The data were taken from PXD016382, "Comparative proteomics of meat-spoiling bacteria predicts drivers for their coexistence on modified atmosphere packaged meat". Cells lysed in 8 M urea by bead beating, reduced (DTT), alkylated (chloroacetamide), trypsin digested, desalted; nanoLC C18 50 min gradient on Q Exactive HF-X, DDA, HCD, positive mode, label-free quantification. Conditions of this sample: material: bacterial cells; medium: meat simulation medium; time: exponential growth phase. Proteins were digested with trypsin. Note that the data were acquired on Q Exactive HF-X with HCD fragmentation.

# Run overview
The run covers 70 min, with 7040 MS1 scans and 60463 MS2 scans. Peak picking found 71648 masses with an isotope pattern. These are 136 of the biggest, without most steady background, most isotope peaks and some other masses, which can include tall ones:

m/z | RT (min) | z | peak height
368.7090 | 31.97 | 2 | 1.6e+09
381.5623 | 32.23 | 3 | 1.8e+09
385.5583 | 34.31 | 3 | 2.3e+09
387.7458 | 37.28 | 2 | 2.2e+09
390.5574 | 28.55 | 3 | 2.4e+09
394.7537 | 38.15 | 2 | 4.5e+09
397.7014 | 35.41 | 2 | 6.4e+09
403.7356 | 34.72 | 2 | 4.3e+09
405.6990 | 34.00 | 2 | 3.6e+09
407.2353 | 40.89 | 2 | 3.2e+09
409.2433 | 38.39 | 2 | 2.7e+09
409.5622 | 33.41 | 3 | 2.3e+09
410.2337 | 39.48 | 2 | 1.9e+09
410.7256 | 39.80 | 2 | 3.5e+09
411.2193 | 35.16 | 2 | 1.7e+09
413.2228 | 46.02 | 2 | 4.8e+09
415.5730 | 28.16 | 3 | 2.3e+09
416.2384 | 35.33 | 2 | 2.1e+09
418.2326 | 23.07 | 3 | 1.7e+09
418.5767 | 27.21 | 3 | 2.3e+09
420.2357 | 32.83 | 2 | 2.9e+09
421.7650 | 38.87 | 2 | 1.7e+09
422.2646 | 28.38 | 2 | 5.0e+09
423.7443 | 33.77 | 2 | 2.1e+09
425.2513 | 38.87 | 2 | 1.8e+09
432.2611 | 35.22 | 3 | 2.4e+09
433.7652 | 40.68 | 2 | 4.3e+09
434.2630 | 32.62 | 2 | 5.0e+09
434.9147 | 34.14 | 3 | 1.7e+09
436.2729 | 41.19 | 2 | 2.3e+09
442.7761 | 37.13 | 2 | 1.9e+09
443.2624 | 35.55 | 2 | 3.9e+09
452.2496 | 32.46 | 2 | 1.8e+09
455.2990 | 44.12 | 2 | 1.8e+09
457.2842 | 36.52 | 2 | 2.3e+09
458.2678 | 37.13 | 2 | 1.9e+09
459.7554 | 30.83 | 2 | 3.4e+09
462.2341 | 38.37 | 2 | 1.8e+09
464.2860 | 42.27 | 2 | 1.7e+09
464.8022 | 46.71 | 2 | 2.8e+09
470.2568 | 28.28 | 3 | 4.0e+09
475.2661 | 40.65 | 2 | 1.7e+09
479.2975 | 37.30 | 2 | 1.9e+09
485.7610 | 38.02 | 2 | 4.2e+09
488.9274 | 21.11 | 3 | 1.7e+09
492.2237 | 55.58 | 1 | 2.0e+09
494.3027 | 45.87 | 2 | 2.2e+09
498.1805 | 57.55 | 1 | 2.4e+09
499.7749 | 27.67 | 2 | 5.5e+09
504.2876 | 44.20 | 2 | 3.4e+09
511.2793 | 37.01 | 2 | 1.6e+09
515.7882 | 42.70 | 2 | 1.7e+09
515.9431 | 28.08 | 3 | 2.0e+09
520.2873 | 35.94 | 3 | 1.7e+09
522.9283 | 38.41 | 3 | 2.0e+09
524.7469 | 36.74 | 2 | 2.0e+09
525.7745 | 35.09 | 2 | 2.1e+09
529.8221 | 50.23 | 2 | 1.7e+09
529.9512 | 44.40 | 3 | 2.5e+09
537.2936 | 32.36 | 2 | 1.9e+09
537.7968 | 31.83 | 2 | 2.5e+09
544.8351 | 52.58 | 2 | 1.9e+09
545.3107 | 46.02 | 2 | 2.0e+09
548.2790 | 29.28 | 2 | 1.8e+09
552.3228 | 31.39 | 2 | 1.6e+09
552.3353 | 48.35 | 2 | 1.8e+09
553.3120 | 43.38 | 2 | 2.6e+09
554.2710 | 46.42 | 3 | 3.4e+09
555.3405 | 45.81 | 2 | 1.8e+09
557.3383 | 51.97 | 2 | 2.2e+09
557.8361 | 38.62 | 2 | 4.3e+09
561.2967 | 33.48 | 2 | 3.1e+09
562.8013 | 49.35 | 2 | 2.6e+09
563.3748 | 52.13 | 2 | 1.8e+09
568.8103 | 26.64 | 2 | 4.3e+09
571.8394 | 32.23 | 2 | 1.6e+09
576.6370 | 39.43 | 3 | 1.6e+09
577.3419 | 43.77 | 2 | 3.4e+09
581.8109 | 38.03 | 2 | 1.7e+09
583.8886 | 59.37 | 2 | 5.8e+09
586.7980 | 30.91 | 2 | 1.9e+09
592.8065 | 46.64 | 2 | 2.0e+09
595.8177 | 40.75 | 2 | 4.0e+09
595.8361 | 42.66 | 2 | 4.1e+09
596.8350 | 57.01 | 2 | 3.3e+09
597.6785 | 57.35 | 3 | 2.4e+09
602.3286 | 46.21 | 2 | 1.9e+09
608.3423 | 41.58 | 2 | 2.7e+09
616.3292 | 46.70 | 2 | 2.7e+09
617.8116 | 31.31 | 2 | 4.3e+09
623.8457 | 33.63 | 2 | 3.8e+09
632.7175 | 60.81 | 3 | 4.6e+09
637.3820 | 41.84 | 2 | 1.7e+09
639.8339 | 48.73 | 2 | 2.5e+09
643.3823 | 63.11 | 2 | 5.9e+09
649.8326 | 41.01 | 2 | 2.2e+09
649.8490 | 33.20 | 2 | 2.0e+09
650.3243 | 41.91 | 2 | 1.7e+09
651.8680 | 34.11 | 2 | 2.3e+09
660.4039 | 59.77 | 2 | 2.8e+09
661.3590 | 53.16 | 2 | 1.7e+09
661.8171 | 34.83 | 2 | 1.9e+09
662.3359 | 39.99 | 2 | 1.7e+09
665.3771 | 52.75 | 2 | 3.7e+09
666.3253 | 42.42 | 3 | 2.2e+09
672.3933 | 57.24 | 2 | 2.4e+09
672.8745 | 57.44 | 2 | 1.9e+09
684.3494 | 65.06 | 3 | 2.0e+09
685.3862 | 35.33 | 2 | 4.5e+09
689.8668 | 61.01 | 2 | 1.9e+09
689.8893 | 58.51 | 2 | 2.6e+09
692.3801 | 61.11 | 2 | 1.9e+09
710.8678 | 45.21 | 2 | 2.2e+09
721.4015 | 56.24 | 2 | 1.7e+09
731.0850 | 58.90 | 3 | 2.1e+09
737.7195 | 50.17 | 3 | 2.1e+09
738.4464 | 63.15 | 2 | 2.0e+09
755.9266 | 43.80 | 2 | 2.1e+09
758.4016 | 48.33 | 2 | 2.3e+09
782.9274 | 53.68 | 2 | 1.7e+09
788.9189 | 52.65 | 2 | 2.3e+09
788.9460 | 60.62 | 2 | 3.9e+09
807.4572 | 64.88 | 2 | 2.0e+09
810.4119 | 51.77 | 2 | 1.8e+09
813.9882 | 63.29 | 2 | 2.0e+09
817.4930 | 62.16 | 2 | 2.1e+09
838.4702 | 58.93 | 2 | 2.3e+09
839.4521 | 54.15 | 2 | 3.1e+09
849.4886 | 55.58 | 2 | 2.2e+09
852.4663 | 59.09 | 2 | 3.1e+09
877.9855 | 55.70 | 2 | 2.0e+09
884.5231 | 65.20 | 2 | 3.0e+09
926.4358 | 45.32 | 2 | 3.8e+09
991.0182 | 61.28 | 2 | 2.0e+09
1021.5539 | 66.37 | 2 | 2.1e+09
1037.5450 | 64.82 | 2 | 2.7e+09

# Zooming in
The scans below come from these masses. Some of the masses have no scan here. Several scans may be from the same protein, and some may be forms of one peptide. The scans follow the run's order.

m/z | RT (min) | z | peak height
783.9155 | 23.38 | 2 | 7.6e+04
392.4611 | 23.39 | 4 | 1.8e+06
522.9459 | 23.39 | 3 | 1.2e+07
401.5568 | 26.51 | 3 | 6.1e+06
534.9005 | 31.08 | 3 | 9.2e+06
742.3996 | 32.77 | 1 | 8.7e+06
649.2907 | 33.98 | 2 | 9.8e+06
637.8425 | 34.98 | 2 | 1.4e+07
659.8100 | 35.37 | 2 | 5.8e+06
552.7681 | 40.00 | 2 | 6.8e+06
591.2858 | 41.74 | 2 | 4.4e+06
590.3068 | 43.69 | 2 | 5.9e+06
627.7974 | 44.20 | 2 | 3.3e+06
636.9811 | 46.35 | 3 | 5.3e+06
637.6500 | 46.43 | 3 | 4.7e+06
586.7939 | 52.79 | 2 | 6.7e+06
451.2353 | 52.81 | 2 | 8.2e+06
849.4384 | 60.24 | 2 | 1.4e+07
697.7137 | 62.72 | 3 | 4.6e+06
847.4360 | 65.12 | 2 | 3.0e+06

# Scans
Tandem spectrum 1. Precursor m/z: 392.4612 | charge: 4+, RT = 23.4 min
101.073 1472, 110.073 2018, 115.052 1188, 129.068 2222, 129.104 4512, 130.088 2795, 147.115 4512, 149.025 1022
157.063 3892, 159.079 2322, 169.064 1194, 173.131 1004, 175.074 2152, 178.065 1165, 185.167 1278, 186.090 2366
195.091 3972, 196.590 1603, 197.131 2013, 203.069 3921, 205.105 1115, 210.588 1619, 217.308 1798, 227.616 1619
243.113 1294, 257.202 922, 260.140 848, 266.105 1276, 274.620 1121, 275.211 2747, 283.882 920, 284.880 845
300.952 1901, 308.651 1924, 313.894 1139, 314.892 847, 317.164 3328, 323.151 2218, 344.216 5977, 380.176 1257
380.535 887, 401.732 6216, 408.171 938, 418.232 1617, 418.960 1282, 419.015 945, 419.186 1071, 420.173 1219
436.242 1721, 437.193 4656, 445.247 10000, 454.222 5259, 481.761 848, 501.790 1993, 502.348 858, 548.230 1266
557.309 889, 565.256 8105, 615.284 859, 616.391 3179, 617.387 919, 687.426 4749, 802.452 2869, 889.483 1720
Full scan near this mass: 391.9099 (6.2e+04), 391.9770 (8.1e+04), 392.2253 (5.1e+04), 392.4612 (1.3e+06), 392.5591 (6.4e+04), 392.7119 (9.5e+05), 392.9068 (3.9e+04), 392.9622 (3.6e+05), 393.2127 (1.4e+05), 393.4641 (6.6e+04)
Possible identities: {"GHQGGQLSDANNIKK": 0.99}
Peak labels: y8^2 at 445.247; b6 at 565.256; y7^2 at 401.732; y6^2 at 344.216; y6 at 687.426; b5 at 437.193; y1-18 at 129.104; y1 at 147.115; b2 at 195.091; internal SD at 203.069; y5 at 616.391; y7 at 802.452; y1-17 at 130.088; y2 at 275.211; internal QG at 186.090; b3 at 323.151; internal SD-28 at 175.074; immonium H at 110.073; y9^2 at 501.790; y8-18^2 at 436.242; y8 at 889.483; b5-17^2 at 210.588; immonium Q at 101.073; internal QGG at 243.113; b6-17 at 548.230; b4 at 380.176; b5-17 at 420.173; internal GG at 115.052; b6-17^2 at 274.620; b5-18 at 419.186; y2-18 at 257.202; y10-17^2 at 557.309; y4 at 502.348

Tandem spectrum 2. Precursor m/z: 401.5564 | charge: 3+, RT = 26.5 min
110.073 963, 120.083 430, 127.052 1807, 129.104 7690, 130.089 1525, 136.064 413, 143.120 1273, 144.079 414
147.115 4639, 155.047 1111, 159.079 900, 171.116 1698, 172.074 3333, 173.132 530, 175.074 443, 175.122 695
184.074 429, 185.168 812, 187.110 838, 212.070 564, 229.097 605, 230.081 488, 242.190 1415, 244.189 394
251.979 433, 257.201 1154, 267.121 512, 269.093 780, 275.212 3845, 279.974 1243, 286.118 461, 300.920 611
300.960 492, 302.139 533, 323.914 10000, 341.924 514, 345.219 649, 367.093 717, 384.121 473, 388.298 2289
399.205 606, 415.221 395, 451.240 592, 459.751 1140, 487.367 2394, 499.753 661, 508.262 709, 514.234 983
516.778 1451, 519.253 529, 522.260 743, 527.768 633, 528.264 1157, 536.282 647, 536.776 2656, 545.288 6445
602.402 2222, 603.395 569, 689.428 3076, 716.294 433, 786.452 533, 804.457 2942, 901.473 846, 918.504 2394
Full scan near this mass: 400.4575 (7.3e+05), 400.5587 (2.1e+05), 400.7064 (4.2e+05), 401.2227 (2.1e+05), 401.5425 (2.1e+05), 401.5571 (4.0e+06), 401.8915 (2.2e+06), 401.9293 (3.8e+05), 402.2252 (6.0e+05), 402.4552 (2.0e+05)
Possible identities: {"IGNNDSDVIKK": 0.99}
Peak labels: y1-18 at 129.104; y10^2 at 545.288; y1 at 147.115; y2 at 275.212; internal GN at 172.074; y6 at 689.428; y7 at 804.457; y10-17^2 at 536.776; y4 at 487.367; y8 at 918.504; y3 at 388.298; y5 at 602.402; b2 at 171.116; y1-17 at 130.089; y9^2 at 516.778; internal IK at 242.190; a2 at 143.120; y2-18 at 257.201; y8^2 at 459.751; b5 at 514.234; y8-17 at 901.473; y9-17^2 at 508.262; y6^2 at 345.219; y10-18^2 at 536.282; b4 at 399.205; internal NN at 229.097; y8-17^2 at 451.240; y7-18 at 786.452; internal SDV at 302.139; internal ND at 230.081; internal GNN at 286.118; b7 at 716.294; internal GN-28 at 144.079; y4^2 at 244.189

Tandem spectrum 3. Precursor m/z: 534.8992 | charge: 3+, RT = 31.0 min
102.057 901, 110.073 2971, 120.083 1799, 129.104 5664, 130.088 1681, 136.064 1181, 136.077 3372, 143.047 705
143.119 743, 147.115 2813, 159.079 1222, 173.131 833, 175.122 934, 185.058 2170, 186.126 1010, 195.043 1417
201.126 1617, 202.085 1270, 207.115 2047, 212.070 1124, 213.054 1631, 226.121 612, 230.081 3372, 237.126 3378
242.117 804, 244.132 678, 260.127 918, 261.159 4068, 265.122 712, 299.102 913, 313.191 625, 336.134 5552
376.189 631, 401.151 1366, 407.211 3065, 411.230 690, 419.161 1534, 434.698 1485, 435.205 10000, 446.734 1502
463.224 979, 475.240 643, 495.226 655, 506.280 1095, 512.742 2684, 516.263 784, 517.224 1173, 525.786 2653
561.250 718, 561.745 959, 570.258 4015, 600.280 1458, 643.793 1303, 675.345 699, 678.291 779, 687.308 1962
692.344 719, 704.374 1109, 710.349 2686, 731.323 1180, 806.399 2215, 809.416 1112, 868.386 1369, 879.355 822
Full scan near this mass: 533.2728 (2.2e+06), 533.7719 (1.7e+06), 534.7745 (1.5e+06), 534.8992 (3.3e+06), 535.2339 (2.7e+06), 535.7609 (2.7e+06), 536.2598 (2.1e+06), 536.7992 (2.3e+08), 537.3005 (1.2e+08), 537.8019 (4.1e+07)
Possible identities: {"DNSFDGVHMHSDNK": 0.99}
Peak labels: y1-18 at 129.104; y2 at 261.159; y10^2 at 570.258; b2 at 230.081; immonium H at 110.073; y1 at 147.115; y9^2 at 512.742; y12^2 at 687.308; immonium F at 120.083; y1-17 at 130.088; b2-17 at 213.054; y7^2 at 434.698; y5 at 600.280; y7 at 868.386; y11^2 at 643.793; a2 at 202.085; y6 at 731.323; b2-18 at 212.070; y4 at 463.224; y10-17^2 at 561.745; b3-18 at 299.102; y10-18^2 at 561.250; y2-17 at 244.132; y3 at 376.189

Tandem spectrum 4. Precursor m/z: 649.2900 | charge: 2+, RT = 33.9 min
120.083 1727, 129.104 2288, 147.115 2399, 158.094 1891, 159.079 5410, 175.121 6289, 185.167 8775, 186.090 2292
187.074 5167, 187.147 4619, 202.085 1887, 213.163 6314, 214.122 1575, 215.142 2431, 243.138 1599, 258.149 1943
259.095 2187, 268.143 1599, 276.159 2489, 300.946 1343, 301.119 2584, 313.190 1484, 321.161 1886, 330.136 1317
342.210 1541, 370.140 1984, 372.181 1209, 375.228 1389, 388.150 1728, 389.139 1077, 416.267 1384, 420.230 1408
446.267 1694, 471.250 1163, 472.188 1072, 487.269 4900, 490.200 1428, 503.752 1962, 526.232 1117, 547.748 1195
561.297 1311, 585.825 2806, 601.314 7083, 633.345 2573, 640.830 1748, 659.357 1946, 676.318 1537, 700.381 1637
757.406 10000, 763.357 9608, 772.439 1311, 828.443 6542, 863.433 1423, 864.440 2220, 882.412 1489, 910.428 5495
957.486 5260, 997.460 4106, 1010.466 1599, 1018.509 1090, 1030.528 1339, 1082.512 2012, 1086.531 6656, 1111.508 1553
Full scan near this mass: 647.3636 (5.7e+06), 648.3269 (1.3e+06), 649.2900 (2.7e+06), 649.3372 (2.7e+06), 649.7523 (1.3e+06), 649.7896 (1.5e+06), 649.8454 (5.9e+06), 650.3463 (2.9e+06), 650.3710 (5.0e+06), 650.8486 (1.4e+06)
Possible identities: {"DANSFSDDAVEK": 0.99}
Peak labels: y7 at 763.357; y8 at 910.428; a2 at 159.079; b2 at 187.074; y9 at 997.460; b3 at 301.119; y2 at 276.159; y1 at 147.115; y1-18 at 129.104; b4-18 at 370.140; y2-18 at 258.149; b4 at 388.150; immonium F at 120.083; y4 at 446.267; y10 at 1111.508; y6 at 676.318; y3 at 375.228; y5 at 561.297; y10-17^2 at 547.748
Probable co-eluting peptide: VLEEAGVNPNTR, charge 2, m/z 649.84; its peaks: y1 at 175.121; b2 at 213.163; b3 at 342.210; b4 at 471.250; y4 at 487.269; y5 at 601.314; y6 at 700.381; y7 at 757.406; y8 at 828.443; y9 at 957.486; y10 at 1086.531

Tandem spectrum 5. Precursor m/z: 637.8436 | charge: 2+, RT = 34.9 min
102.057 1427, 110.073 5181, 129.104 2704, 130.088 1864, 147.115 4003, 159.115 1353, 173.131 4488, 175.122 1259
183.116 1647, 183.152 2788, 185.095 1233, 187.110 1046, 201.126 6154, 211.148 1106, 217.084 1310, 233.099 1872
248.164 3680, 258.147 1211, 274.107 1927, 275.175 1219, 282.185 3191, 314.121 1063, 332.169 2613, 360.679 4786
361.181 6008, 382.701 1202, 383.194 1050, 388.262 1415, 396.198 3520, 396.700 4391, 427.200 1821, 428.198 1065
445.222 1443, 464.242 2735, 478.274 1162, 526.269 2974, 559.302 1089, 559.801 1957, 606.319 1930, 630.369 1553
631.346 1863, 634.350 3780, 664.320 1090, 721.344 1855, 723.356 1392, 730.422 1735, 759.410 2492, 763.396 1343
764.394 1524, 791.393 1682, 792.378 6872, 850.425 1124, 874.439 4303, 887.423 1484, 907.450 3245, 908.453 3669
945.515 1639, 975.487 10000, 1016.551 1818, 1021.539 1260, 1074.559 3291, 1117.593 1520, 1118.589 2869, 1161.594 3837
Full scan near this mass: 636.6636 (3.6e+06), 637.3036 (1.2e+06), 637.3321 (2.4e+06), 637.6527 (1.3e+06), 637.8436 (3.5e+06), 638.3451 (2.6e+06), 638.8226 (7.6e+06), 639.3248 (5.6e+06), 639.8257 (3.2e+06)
Possible identities: {"ISVTDENQLQK": 0.99}
Peak labels: y8 at 975.487; b2 at 201.126; a2 at 173.131; y7 at 874.439; y1 at 147.115; y10 at 1161.594; y9 at 1074.559; b3-18 at 282.185; y1-18 at 129.104; y6 at 759.410; y1-17 at 130.088; b2-18 at 183.116; y5 at 630.369; b8 at 887.423; immonium E at 102.057; y3 at 388.262; y2 at 275.175; y2-17 at 258.147
Probable co-eluting peptide: EMASQVQQDIK, charge 2, m/z 638.82; its peaks: y5 at 631.346; y6 at 730.422; y8 at 945.515; y9 at 1016.551

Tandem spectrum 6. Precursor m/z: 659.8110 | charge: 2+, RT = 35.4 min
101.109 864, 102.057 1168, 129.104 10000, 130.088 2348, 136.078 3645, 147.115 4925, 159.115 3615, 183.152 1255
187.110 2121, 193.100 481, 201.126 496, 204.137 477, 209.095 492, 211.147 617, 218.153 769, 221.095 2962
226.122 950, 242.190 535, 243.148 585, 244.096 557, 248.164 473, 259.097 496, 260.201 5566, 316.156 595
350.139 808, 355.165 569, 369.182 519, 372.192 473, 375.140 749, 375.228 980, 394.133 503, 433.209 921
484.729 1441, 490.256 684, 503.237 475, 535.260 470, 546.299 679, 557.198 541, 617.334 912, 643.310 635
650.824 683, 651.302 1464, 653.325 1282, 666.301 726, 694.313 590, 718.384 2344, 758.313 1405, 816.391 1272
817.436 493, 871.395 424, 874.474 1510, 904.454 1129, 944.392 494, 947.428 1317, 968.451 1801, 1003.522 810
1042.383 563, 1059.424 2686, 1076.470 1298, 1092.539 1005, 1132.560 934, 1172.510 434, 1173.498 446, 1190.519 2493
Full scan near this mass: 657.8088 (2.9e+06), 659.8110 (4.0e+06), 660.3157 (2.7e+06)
Possible identities: {"KNEMYYDDIK": 0.99}
Peak labels: y1-18 at 129.104; y2 at 260.201; y1 at 147.115; immonium Y at 136.078; b8 at 1059.424; y9 at 1190.519; y1-17 at 130.088; precursor-17^2 at 651.302; y7 at 947.428; y8 at 1076.470; y5 at 653.325; y6 at 816.391; immonium E at 102.057; y3 at 375.228; b2-17 at 226.122; a1 at 101.109; internal NEM at 375.140; b5 at 666.301; y4 at 490.256; b2 at 243.148; b3-17 at 355.165; b8-17 at 1042.383; internal NE at 244.096; internal YYDD at 557.198; y2-18 at 242.190; internal YDD at 394.133; b7 at 944.392; b4 at 503.237; b3 at 372.192; y9-17 at 1173.498; b9 at 1172.510

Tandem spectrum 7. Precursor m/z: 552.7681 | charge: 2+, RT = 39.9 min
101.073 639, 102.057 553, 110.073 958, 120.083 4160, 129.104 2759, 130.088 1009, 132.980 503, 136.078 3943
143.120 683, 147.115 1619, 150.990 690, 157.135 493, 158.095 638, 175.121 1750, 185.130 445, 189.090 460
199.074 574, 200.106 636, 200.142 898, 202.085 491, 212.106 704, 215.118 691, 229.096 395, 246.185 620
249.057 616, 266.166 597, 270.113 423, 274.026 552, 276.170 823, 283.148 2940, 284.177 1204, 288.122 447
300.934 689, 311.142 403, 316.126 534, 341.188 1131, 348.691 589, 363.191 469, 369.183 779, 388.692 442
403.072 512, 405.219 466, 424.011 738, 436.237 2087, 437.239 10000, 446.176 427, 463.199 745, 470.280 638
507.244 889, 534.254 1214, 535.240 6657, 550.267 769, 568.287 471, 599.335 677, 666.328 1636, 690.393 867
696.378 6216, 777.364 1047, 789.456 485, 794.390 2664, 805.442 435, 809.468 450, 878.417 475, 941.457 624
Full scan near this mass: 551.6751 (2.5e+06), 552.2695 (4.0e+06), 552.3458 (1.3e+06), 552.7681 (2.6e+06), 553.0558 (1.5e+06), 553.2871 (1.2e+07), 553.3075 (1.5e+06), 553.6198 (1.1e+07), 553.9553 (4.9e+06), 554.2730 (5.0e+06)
Possible identities: {"YFQNFETR": 0.98}
Peak labels: b4-18 at 535.240; immonium F at 120.083; immonium Y at 136.078; a2 at 283.148; y6 at 794.390; y1 at 175.121; y5 at 666.328; y6-17 at 777.364; y2 at 276.170; immonium Q at 101.073; y1-17 at 158.095; y7 at 941.457; immonium E at 102.057; y3 at 405.219; y6-18^2 at 388.692; b2 at 311.142

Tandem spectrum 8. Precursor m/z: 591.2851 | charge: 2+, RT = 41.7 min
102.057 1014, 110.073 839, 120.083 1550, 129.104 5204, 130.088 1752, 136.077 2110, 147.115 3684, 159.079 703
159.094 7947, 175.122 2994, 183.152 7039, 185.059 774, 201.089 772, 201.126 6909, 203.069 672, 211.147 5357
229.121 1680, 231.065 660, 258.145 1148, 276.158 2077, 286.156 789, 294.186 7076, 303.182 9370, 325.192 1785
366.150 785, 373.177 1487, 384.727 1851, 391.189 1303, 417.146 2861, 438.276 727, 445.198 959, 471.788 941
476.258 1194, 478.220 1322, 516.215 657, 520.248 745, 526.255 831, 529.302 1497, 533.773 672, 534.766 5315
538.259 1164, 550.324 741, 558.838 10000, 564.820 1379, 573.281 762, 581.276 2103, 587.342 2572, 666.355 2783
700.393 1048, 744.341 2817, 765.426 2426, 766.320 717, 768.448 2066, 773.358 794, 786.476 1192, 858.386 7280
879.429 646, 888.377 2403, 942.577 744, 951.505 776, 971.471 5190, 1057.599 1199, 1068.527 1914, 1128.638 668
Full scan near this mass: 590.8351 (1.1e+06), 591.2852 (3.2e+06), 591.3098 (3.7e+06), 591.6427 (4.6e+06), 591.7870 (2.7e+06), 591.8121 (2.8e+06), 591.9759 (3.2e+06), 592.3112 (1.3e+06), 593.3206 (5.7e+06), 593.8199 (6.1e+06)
Possible identities: {"DDWVKEDFK": 0.99}
Peak labels: immonium W at 159.094; y2 at 294.186; y1-18 at 129.104; y1 at 147.115; b3 at 417.146; y5 at 666.355; y6 at 765.426; y1-17 at 130.088; immonium F at 120.083; internal KED at 373.177; y7^2 at 476.258; y4 at 538.259; immonium E at 102.057; b6 at 773.358; y7 at 951.505; y4-18 at 520.248; a2 at 203.069; y8^2 at 533.773; b2 at 231.065; b4 at 516.215

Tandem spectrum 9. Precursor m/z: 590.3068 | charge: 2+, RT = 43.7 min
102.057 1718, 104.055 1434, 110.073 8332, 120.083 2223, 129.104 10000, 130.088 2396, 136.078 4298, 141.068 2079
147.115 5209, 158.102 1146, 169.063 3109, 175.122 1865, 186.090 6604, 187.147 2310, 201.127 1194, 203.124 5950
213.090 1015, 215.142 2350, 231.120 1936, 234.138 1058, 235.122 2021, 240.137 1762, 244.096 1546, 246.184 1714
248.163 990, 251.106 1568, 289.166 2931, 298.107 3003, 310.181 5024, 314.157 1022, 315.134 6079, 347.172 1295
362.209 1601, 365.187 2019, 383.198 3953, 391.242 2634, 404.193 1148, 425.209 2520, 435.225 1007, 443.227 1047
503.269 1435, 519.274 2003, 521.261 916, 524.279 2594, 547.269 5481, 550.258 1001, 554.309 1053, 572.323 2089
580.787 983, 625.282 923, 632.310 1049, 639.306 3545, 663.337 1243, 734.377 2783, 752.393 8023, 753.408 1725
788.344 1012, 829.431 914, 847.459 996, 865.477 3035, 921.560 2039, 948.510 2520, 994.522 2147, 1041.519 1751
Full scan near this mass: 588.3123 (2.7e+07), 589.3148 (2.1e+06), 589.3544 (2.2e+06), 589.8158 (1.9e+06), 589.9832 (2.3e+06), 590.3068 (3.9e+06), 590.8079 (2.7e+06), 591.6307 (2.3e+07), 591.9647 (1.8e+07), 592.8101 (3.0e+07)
Possible identities: {"ANEIIDVDYK": 0.99}
Peak labels: y1-18 at 129.104; y6 at 752.393; b2 at 186.090; b3 at 315.134; y1 at 147.115; y2 at 310.181; immonium Y at 136.078; y5 at 639.306; b2-17 at 169.063; y7 at 865.477; b3-17 at 298.107; y6-18 at 734.377; y4 at 524.279; y3 at 425.209; y1-17 at 130.088; y8 at 994.522; immonium E at 102.057
Probable co-eluting peptide: HPDFQYPFK, charge 2, m/z 589.79; its peaks: b2 at 235.122; y3 at 391.242; b5 at 625.282; b6 at 788.344; y6 at 829.431; y8 at 1041.519

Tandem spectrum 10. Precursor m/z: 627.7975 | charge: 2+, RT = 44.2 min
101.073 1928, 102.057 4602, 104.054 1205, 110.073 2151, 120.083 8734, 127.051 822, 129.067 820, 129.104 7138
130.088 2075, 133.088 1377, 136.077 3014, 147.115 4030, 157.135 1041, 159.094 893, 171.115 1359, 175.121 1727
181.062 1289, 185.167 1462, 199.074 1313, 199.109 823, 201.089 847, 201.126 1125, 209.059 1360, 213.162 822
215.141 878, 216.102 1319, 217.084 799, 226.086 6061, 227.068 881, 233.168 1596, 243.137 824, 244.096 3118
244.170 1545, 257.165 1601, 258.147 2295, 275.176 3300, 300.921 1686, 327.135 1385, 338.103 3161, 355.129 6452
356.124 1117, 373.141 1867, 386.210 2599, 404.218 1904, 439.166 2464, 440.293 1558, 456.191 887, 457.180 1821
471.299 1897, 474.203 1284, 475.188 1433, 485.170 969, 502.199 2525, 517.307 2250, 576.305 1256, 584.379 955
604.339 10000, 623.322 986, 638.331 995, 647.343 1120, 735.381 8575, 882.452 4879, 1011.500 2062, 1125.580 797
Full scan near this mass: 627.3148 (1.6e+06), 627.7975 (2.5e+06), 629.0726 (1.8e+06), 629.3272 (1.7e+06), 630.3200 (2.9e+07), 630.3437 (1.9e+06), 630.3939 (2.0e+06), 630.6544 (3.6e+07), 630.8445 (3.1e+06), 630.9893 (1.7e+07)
Possible identities: {"ENEFMSLEQK": 0.99}
Peak labels: y5 at 604.339; immonium F at 120.083; y6 at 735.381; y1-18 at 129.104; b3-18 at 355.129; b2-18 at 226.086; y7 at 882.452; a1 at 102.057; y1 at 147.115; y2 at 275.176; b2 at 244.096; y3-18 at 386.210; b4-18 at 502.199; y2-17 at 258.147; y4 at 517.307; y1-17 at 130.088; y8 at 1011.500; immonium Q at 101.073; y3 at 404.218; b3 at 373.141; y2-18 at 257.165; a2 at 216.102; immonium M at 104.054; internal SL at 201.126; b2-17 at 227.068; internal LE-28 at 215.141; internal LE at 243.137

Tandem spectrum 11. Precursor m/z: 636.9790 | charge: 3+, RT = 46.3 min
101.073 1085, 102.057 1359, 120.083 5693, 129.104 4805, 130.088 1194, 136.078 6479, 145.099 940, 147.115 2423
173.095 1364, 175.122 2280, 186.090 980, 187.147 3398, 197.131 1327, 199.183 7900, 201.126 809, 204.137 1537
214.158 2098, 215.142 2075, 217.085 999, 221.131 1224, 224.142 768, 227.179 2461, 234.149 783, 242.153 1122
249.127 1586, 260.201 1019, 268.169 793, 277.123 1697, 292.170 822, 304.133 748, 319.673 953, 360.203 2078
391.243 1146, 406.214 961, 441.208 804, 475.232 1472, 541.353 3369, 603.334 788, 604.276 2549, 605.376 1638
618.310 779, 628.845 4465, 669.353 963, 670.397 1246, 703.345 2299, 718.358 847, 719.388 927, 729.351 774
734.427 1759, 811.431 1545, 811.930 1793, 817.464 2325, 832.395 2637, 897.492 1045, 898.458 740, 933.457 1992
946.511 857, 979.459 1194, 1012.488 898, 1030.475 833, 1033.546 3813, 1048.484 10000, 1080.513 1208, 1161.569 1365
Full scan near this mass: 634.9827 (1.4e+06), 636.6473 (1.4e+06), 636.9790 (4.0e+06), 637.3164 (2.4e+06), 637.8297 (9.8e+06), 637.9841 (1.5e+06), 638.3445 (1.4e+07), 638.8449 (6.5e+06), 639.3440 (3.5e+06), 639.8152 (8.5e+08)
Possible identities: {"YKNPYSGSDYETIMLK": 0.90}
Peak labels: immonium Y at 136.078; y1-18 at 129.104; y1 at 147.115; y6 at 734.427; y5 at 605.376; immonium E at 102.057; y1-17 at 130.088; y3 at 391.243; y7 at 897.492; y2 at 260.201; b3 at 406.214; b2 at 292.170
Probable co-eluting peptide: TLEEGQAVTFEVEDGQR, charge 3, m/z 636.64; its peaks: y1 at 175.122; b2 at 215.142; y3 at 360.203; y4 at 475.232; y5 at 604.276; y6 at 703.345; b7 at 729.351; y7 at 832.395; y8 at 979.459; y9 at 1080.513

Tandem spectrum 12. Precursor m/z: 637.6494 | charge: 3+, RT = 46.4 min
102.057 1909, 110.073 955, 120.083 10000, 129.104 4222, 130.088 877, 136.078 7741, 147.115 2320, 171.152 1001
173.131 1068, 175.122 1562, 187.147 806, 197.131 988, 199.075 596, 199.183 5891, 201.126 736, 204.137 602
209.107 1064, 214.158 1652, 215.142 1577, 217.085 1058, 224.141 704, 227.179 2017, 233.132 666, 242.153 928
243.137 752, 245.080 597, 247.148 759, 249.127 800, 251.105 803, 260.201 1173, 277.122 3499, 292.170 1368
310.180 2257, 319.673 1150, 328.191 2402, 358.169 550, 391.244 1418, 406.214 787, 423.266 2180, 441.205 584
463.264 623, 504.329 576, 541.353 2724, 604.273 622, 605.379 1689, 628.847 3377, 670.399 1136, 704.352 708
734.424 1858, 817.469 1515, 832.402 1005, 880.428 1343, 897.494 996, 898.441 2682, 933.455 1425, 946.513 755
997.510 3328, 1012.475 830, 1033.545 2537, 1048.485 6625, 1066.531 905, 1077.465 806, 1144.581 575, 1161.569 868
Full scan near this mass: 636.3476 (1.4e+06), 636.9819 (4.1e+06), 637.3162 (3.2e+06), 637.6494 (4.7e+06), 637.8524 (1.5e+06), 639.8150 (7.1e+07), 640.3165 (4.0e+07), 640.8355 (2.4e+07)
Possible identities: {"YKNPYSGSDYETIMLK isolated at M+2": 0.98}
Peak labels: immonium Y at 136.078; y1-18 at 129.104; y1 at 147.115; immonium E at 102.057; y6 at 734.424; y5 at 605.379; y3 at 391.244; b2 at 292.170; y2 at 260.201; y7 at 897.494; y1-17 at 130.088; b3 at 406.214; y4 at 504.329

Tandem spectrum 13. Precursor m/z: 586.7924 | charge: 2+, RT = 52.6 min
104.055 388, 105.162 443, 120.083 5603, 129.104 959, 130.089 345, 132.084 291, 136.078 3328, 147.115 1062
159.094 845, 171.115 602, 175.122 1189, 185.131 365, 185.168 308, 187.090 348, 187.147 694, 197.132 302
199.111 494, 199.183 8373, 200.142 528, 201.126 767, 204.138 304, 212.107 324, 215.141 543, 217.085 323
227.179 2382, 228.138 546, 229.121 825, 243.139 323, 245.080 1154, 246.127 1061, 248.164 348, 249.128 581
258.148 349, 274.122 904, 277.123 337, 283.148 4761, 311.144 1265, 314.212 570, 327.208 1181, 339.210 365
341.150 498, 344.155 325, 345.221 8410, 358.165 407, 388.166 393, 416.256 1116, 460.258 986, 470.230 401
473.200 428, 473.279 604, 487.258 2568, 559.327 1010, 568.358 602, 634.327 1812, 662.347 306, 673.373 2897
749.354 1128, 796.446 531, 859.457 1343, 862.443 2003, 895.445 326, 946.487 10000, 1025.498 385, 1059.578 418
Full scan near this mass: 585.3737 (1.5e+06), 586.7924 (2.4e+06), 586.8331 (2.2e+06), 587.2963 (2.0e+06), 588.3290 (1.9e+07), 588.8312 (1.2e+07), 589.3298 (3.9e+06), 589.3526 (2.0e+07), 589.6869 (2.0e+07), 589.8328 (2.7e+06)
Possible identities: {"FYLDFPNEK": 0.99}
Peak labels: immonium F at 120.083; a2 at 283.148; immonium Y at 136.078; y4 at 487.258; y7 at 862.443; y5 at 634.327; b2 at 311.144; y6 at 749.354; y1 at 147.115; y1-18 at 129.104; internal PNE at 341.150; y4-17 at 470.230; y8 at 1025.498; y2-18 at 258.148; y1-17 at 130.089

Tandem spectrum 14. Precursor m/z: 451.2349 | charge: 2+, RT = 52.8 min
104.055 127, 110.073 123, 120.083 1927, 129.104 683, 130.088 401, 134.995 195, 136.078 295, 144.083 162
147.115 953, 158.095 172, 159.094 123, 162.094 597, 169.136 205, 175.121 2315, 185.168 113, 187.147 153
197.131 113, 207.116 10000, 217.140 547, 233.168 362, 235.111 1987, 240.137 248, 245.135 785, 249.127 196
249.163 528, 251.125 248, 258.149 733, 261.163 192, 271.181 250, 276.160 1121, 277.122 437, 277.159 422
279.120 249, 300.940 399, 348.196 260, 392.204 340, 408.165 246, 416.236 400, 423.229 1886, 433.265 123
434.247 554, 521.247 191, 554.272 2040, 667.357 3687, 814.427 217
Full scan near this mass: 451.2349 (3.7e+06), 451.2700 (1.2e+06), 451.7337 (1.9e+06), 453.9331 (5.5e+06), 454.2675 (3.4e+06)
Possible identities: {"SFLMFEK": 0.99}
Peak labels: a2 at 207.116; y5 at 667.357; y4 at 554.272; b2 at 235.111; immonium F at 120.083; y3 at 423.229; y2 at 276.160; y1 at 147.115; internal LM at 245.135; y2-18 at 258.149; y1-18 at 129.104; internal LM-28 at 217.140; internal FE at 277.122; y1-17 at 130.088; internal FL-28 at 233.168; internal FLM at 392.204; b3 at 348.196; internal MF at 279.120; internal MF-28 at 251.125; internal MFE at 408.165; y6 at 814.427; internal FE-28 at 249.127; internal FL at 261.163; internal LMFE at 521.247; immonium M at 104.055

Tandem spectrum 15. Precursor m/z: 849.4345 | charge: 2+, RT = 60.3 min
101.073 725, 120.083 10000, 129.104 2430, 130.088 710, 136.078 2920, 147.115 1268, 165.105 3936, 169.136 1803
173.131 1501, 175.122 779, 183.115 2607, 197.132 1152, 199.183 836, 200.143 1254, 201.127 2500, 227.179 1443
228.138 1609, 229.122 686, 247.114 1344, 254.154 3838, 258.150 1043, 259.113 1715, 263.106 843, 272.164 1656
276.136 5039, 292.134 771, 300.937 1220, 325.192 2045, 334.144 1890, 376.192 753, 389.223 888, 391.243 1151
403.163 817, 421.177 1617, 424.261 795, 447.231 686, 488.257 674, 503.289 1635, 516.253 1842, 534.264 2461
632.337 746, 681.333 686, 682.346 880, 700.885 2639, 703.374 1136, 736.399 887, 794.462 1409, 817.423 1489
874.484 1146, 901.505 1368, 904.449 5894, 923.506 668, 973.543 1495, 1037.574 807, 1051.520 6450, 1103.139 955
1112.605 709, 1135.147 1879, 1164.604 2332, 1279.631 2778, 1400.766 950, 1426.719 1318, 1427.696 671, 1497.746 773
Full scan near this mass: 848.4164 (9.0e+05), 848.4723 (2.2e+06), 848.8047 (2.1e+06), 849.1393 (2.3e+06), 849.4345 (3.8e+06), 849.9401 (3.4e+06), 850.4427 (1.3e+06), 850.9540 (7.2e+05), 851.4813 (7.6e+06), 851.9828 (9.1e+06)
Possible identities: {"ISAFDLFSNAENIEK": 0.99}
Peak labels: immonium F at 120.083; y9 at 1051.520; y8 at 904.449; b3-18 at 254.154; y11 at 1279.631; b2-18 at 183.115; b2 at 201.127; b5 at 534.264; y1-18 at 129.104; y10 at 1164.604; internal AFD at 334.144; b5-18 at 516.253; b3 at 272.164; y4 at 503.289; internal SAFD at 421.177; internal NI at 228.138; a2 at 173.131; y7 at 817.423; y12 at 1426.719; y1 at 147.115; internal NI-28 at 200.143; y6 at 703.374; y2-18 at 258.150; internal FD at 263.106; y13 at 1497.746; internal FDL at 376.192; y5 at 632.337; y1-17 at 130.088; internal DL at 229.122; internal AFDL at 447.231

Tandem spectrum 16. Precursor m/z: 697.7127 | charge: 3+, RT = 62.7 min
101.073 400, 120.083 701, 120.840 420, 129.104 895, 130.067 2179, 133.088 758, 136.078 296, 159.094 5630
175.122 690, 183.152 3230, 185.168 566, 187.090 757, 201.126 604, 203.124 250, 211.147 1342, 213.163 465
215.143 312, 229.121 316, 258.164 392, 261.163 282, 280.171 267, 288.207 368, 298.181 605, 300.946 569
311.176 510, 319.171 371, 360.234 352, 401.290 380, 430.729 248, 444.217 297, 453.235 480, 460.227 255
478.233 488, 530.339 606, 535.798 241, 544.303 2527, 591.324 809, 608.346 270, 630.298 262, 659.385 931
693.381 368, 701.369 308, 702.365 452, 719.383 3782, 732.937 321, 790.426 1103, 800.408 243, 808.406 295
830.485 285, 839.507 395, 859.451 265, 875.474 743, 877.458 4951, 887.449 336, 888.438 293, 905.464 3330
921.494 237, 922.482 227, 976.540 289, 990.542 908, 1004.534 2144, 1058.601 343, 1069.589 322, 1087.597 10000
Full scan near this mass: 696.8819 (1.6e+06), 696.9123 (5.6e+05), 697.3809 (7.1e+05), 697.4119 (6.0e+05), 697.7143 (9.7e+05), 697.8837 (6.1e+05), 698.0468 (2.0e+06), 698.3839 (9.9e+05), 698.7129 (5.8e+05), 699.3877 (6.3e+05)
Possible identities: {"KFSDIQWVPISMEEIIR": 0.99}
Peak labels: y9 at 1087.597; immonium W at 159.094; y7 at 877.458; b6 at 719.383; b7 at 905.464; internal PI-28 at 183.152; y9^2 at 544.303; b8 at 1004.534; internal PI at 211.147; y6 at 790.426; y5 at 659.385; y8 at 990.542; b5 at 591.324; immonium F at 120.083; y1 at 175.122; y4 at 530.339; internal PIS at 298.181; internal IS at 201.126; b4 at 478.233; b7^2 at 453.235; immonium Q at 101.073; b2-18 at 258.164; y3 at 401.290; y2 at 288.207; b7-18 at 887.449; y9-18 at 1069.589; internal DI at 229.121; b6-18 at 701.369; internal SDIQ at 444.217; b7-17 at 888.438; a8 at 976.540; internal PIS-18 at 280.171; y7-18 at 859.451; b4-18 at 460.227

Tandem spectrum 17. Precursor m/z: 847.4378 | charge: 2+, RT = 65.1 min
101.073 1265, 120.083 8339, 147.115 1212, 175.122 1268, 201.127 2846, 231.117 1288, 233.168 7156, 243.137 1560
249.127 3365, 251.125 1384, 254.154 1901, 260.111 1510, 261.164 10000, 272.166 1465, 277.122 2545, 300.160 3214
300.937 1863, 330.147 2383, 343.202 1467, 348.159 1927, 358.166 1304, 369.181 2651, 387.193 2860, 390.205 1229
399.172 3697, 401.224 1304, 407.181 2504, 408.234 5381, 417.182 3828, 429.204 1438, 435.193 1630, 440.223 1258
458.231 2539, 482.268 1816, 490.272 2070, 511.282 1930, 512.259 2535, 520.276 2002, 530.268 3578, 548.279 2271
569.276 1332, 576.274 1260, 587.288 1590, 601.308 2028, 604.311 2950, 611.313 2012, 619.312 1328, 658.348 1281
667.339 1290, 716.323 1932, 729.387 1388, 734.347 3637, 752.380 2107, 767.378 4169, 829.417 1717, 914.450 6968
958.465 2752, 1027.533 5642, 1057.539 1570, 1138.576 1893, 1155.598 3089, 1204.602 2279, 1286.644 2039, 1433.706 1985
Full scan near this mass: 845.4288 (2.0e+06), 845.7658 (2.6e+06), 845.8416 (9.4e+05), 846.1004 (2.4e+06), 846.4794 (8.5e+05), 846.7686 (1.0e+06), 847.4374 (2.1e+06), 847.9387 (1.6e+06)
Possible identities: {"LFFMQLFYNNTQK": 0.99}
Peak labels: b2 at 261.164; immonium F at 120.083; a2 at 233.168; y7 at 914.450; y8 at 1027.533; b3 at 408.234; y6 at 767.378; y9 at 1155.598; y5 at 604.311; internal FMQ at 407.181; internal NNT at 330.147; b9 at 1204.602; y4 at 490.272; y10 at 1286.644; y11 at 1433.706; y9-17 at 1138.576; y5-17 at 587.288; internal MQ at 260.111; b5 at 667.339; immonium Q at 101.073; y1 at 147.115

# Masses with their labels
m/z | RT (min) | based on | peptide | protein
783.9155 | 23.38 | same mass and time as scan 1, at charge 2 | GHQGGQLSDANNIKK | DUF853 domain-containing protein (A0A291BUX7)
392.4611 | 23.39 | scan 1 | GHQGGQLSDANNIKK | DUF853 domain-containing protein (A0A291BUX7)
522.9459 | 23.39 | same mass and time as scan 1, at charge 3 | GHQGGQLSDANNIKK | DUF853 domain-containing protein (A0A291BUX7)
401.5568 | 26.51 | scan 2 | IGNNDSDVIKK | DUF853 domain-containing protein (A0A291BUX7)
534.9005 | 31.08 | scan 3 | DNSFDGVHMHSDNK | DUF853 domain-containing protein (A0A291BUX7)
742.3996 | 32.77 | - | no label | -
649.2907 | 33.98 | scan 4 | DANSFSDDAVEK | DUF853 domain-containing protein (A0A291BUX7)
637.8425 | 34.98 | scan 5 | ISVTDENQLQK | DUF853 domain-containing protein (A0A291BUX7)
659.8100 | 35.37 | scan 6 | KNEMYYDDIK | DUF853 domain-containing protein (A0A291BUX7)
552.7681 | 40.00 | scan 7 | YFQNFETR | DUF853 domain-containing protein (A0A291BUX7)
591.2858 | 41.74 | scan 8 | DDWVKEDFK | DUF853 domain-containing protein (A0A291BUX7)
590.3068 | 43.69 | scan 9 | ANEIIDVDYK | DUF853 domain-containing protein (A0A291BUX7)
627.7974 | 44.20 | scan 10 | ENEFMSLEQK | DUF853 domain-containing protein (A0A291BUX7)
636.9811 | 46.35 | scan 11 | YKNPYSGSDYETIMLK | DUF853 domain-containing protein (A0A291BUX7)
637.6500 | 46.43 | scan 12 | YKNPYSGSDYETIMLK isolated at M+2 | DUF853 domain-containing protein (A0A291BUX7)
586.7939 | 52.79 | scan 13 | FYLDFPNEK | DUF853 domain-containing protein (A0A291BUX7)
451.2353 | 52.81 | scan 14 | SFLMFEK | DUF853 domain-containing protein (A0A291BUX7)
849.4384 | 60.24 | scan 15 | ISAFDLFSNAENIEK | DUF853 domain-containing protein (A0A291BUX7)
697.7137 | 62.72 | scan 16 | KFSDIQWVPISMEEIIR | DUF853 domain-containing protein (A0A291BUX7)
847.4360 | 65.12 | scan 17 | LFFMQLFYNNTQK | DUF853 domain-containing protein (A0A291BUX7)

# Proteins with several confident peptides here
- Scans 1, 2, 3, 4, 5, 6, 7, 8, 9, 10, 11, 12, 13, 14, 15, 16 and 17: 16 peptides of DUF853 domain-containing protein (CNY62_00580, A0A291BUX7). These scans cover residues 29-37, 42-49, 57-72, 276-284, 298-307, 552-558, 633-642, 809-833, 957-967, 1087-1103, 1154-1164, 1194-1206, 1253-1266, 1311-1325 and 1333-1344 of its 1723 residues.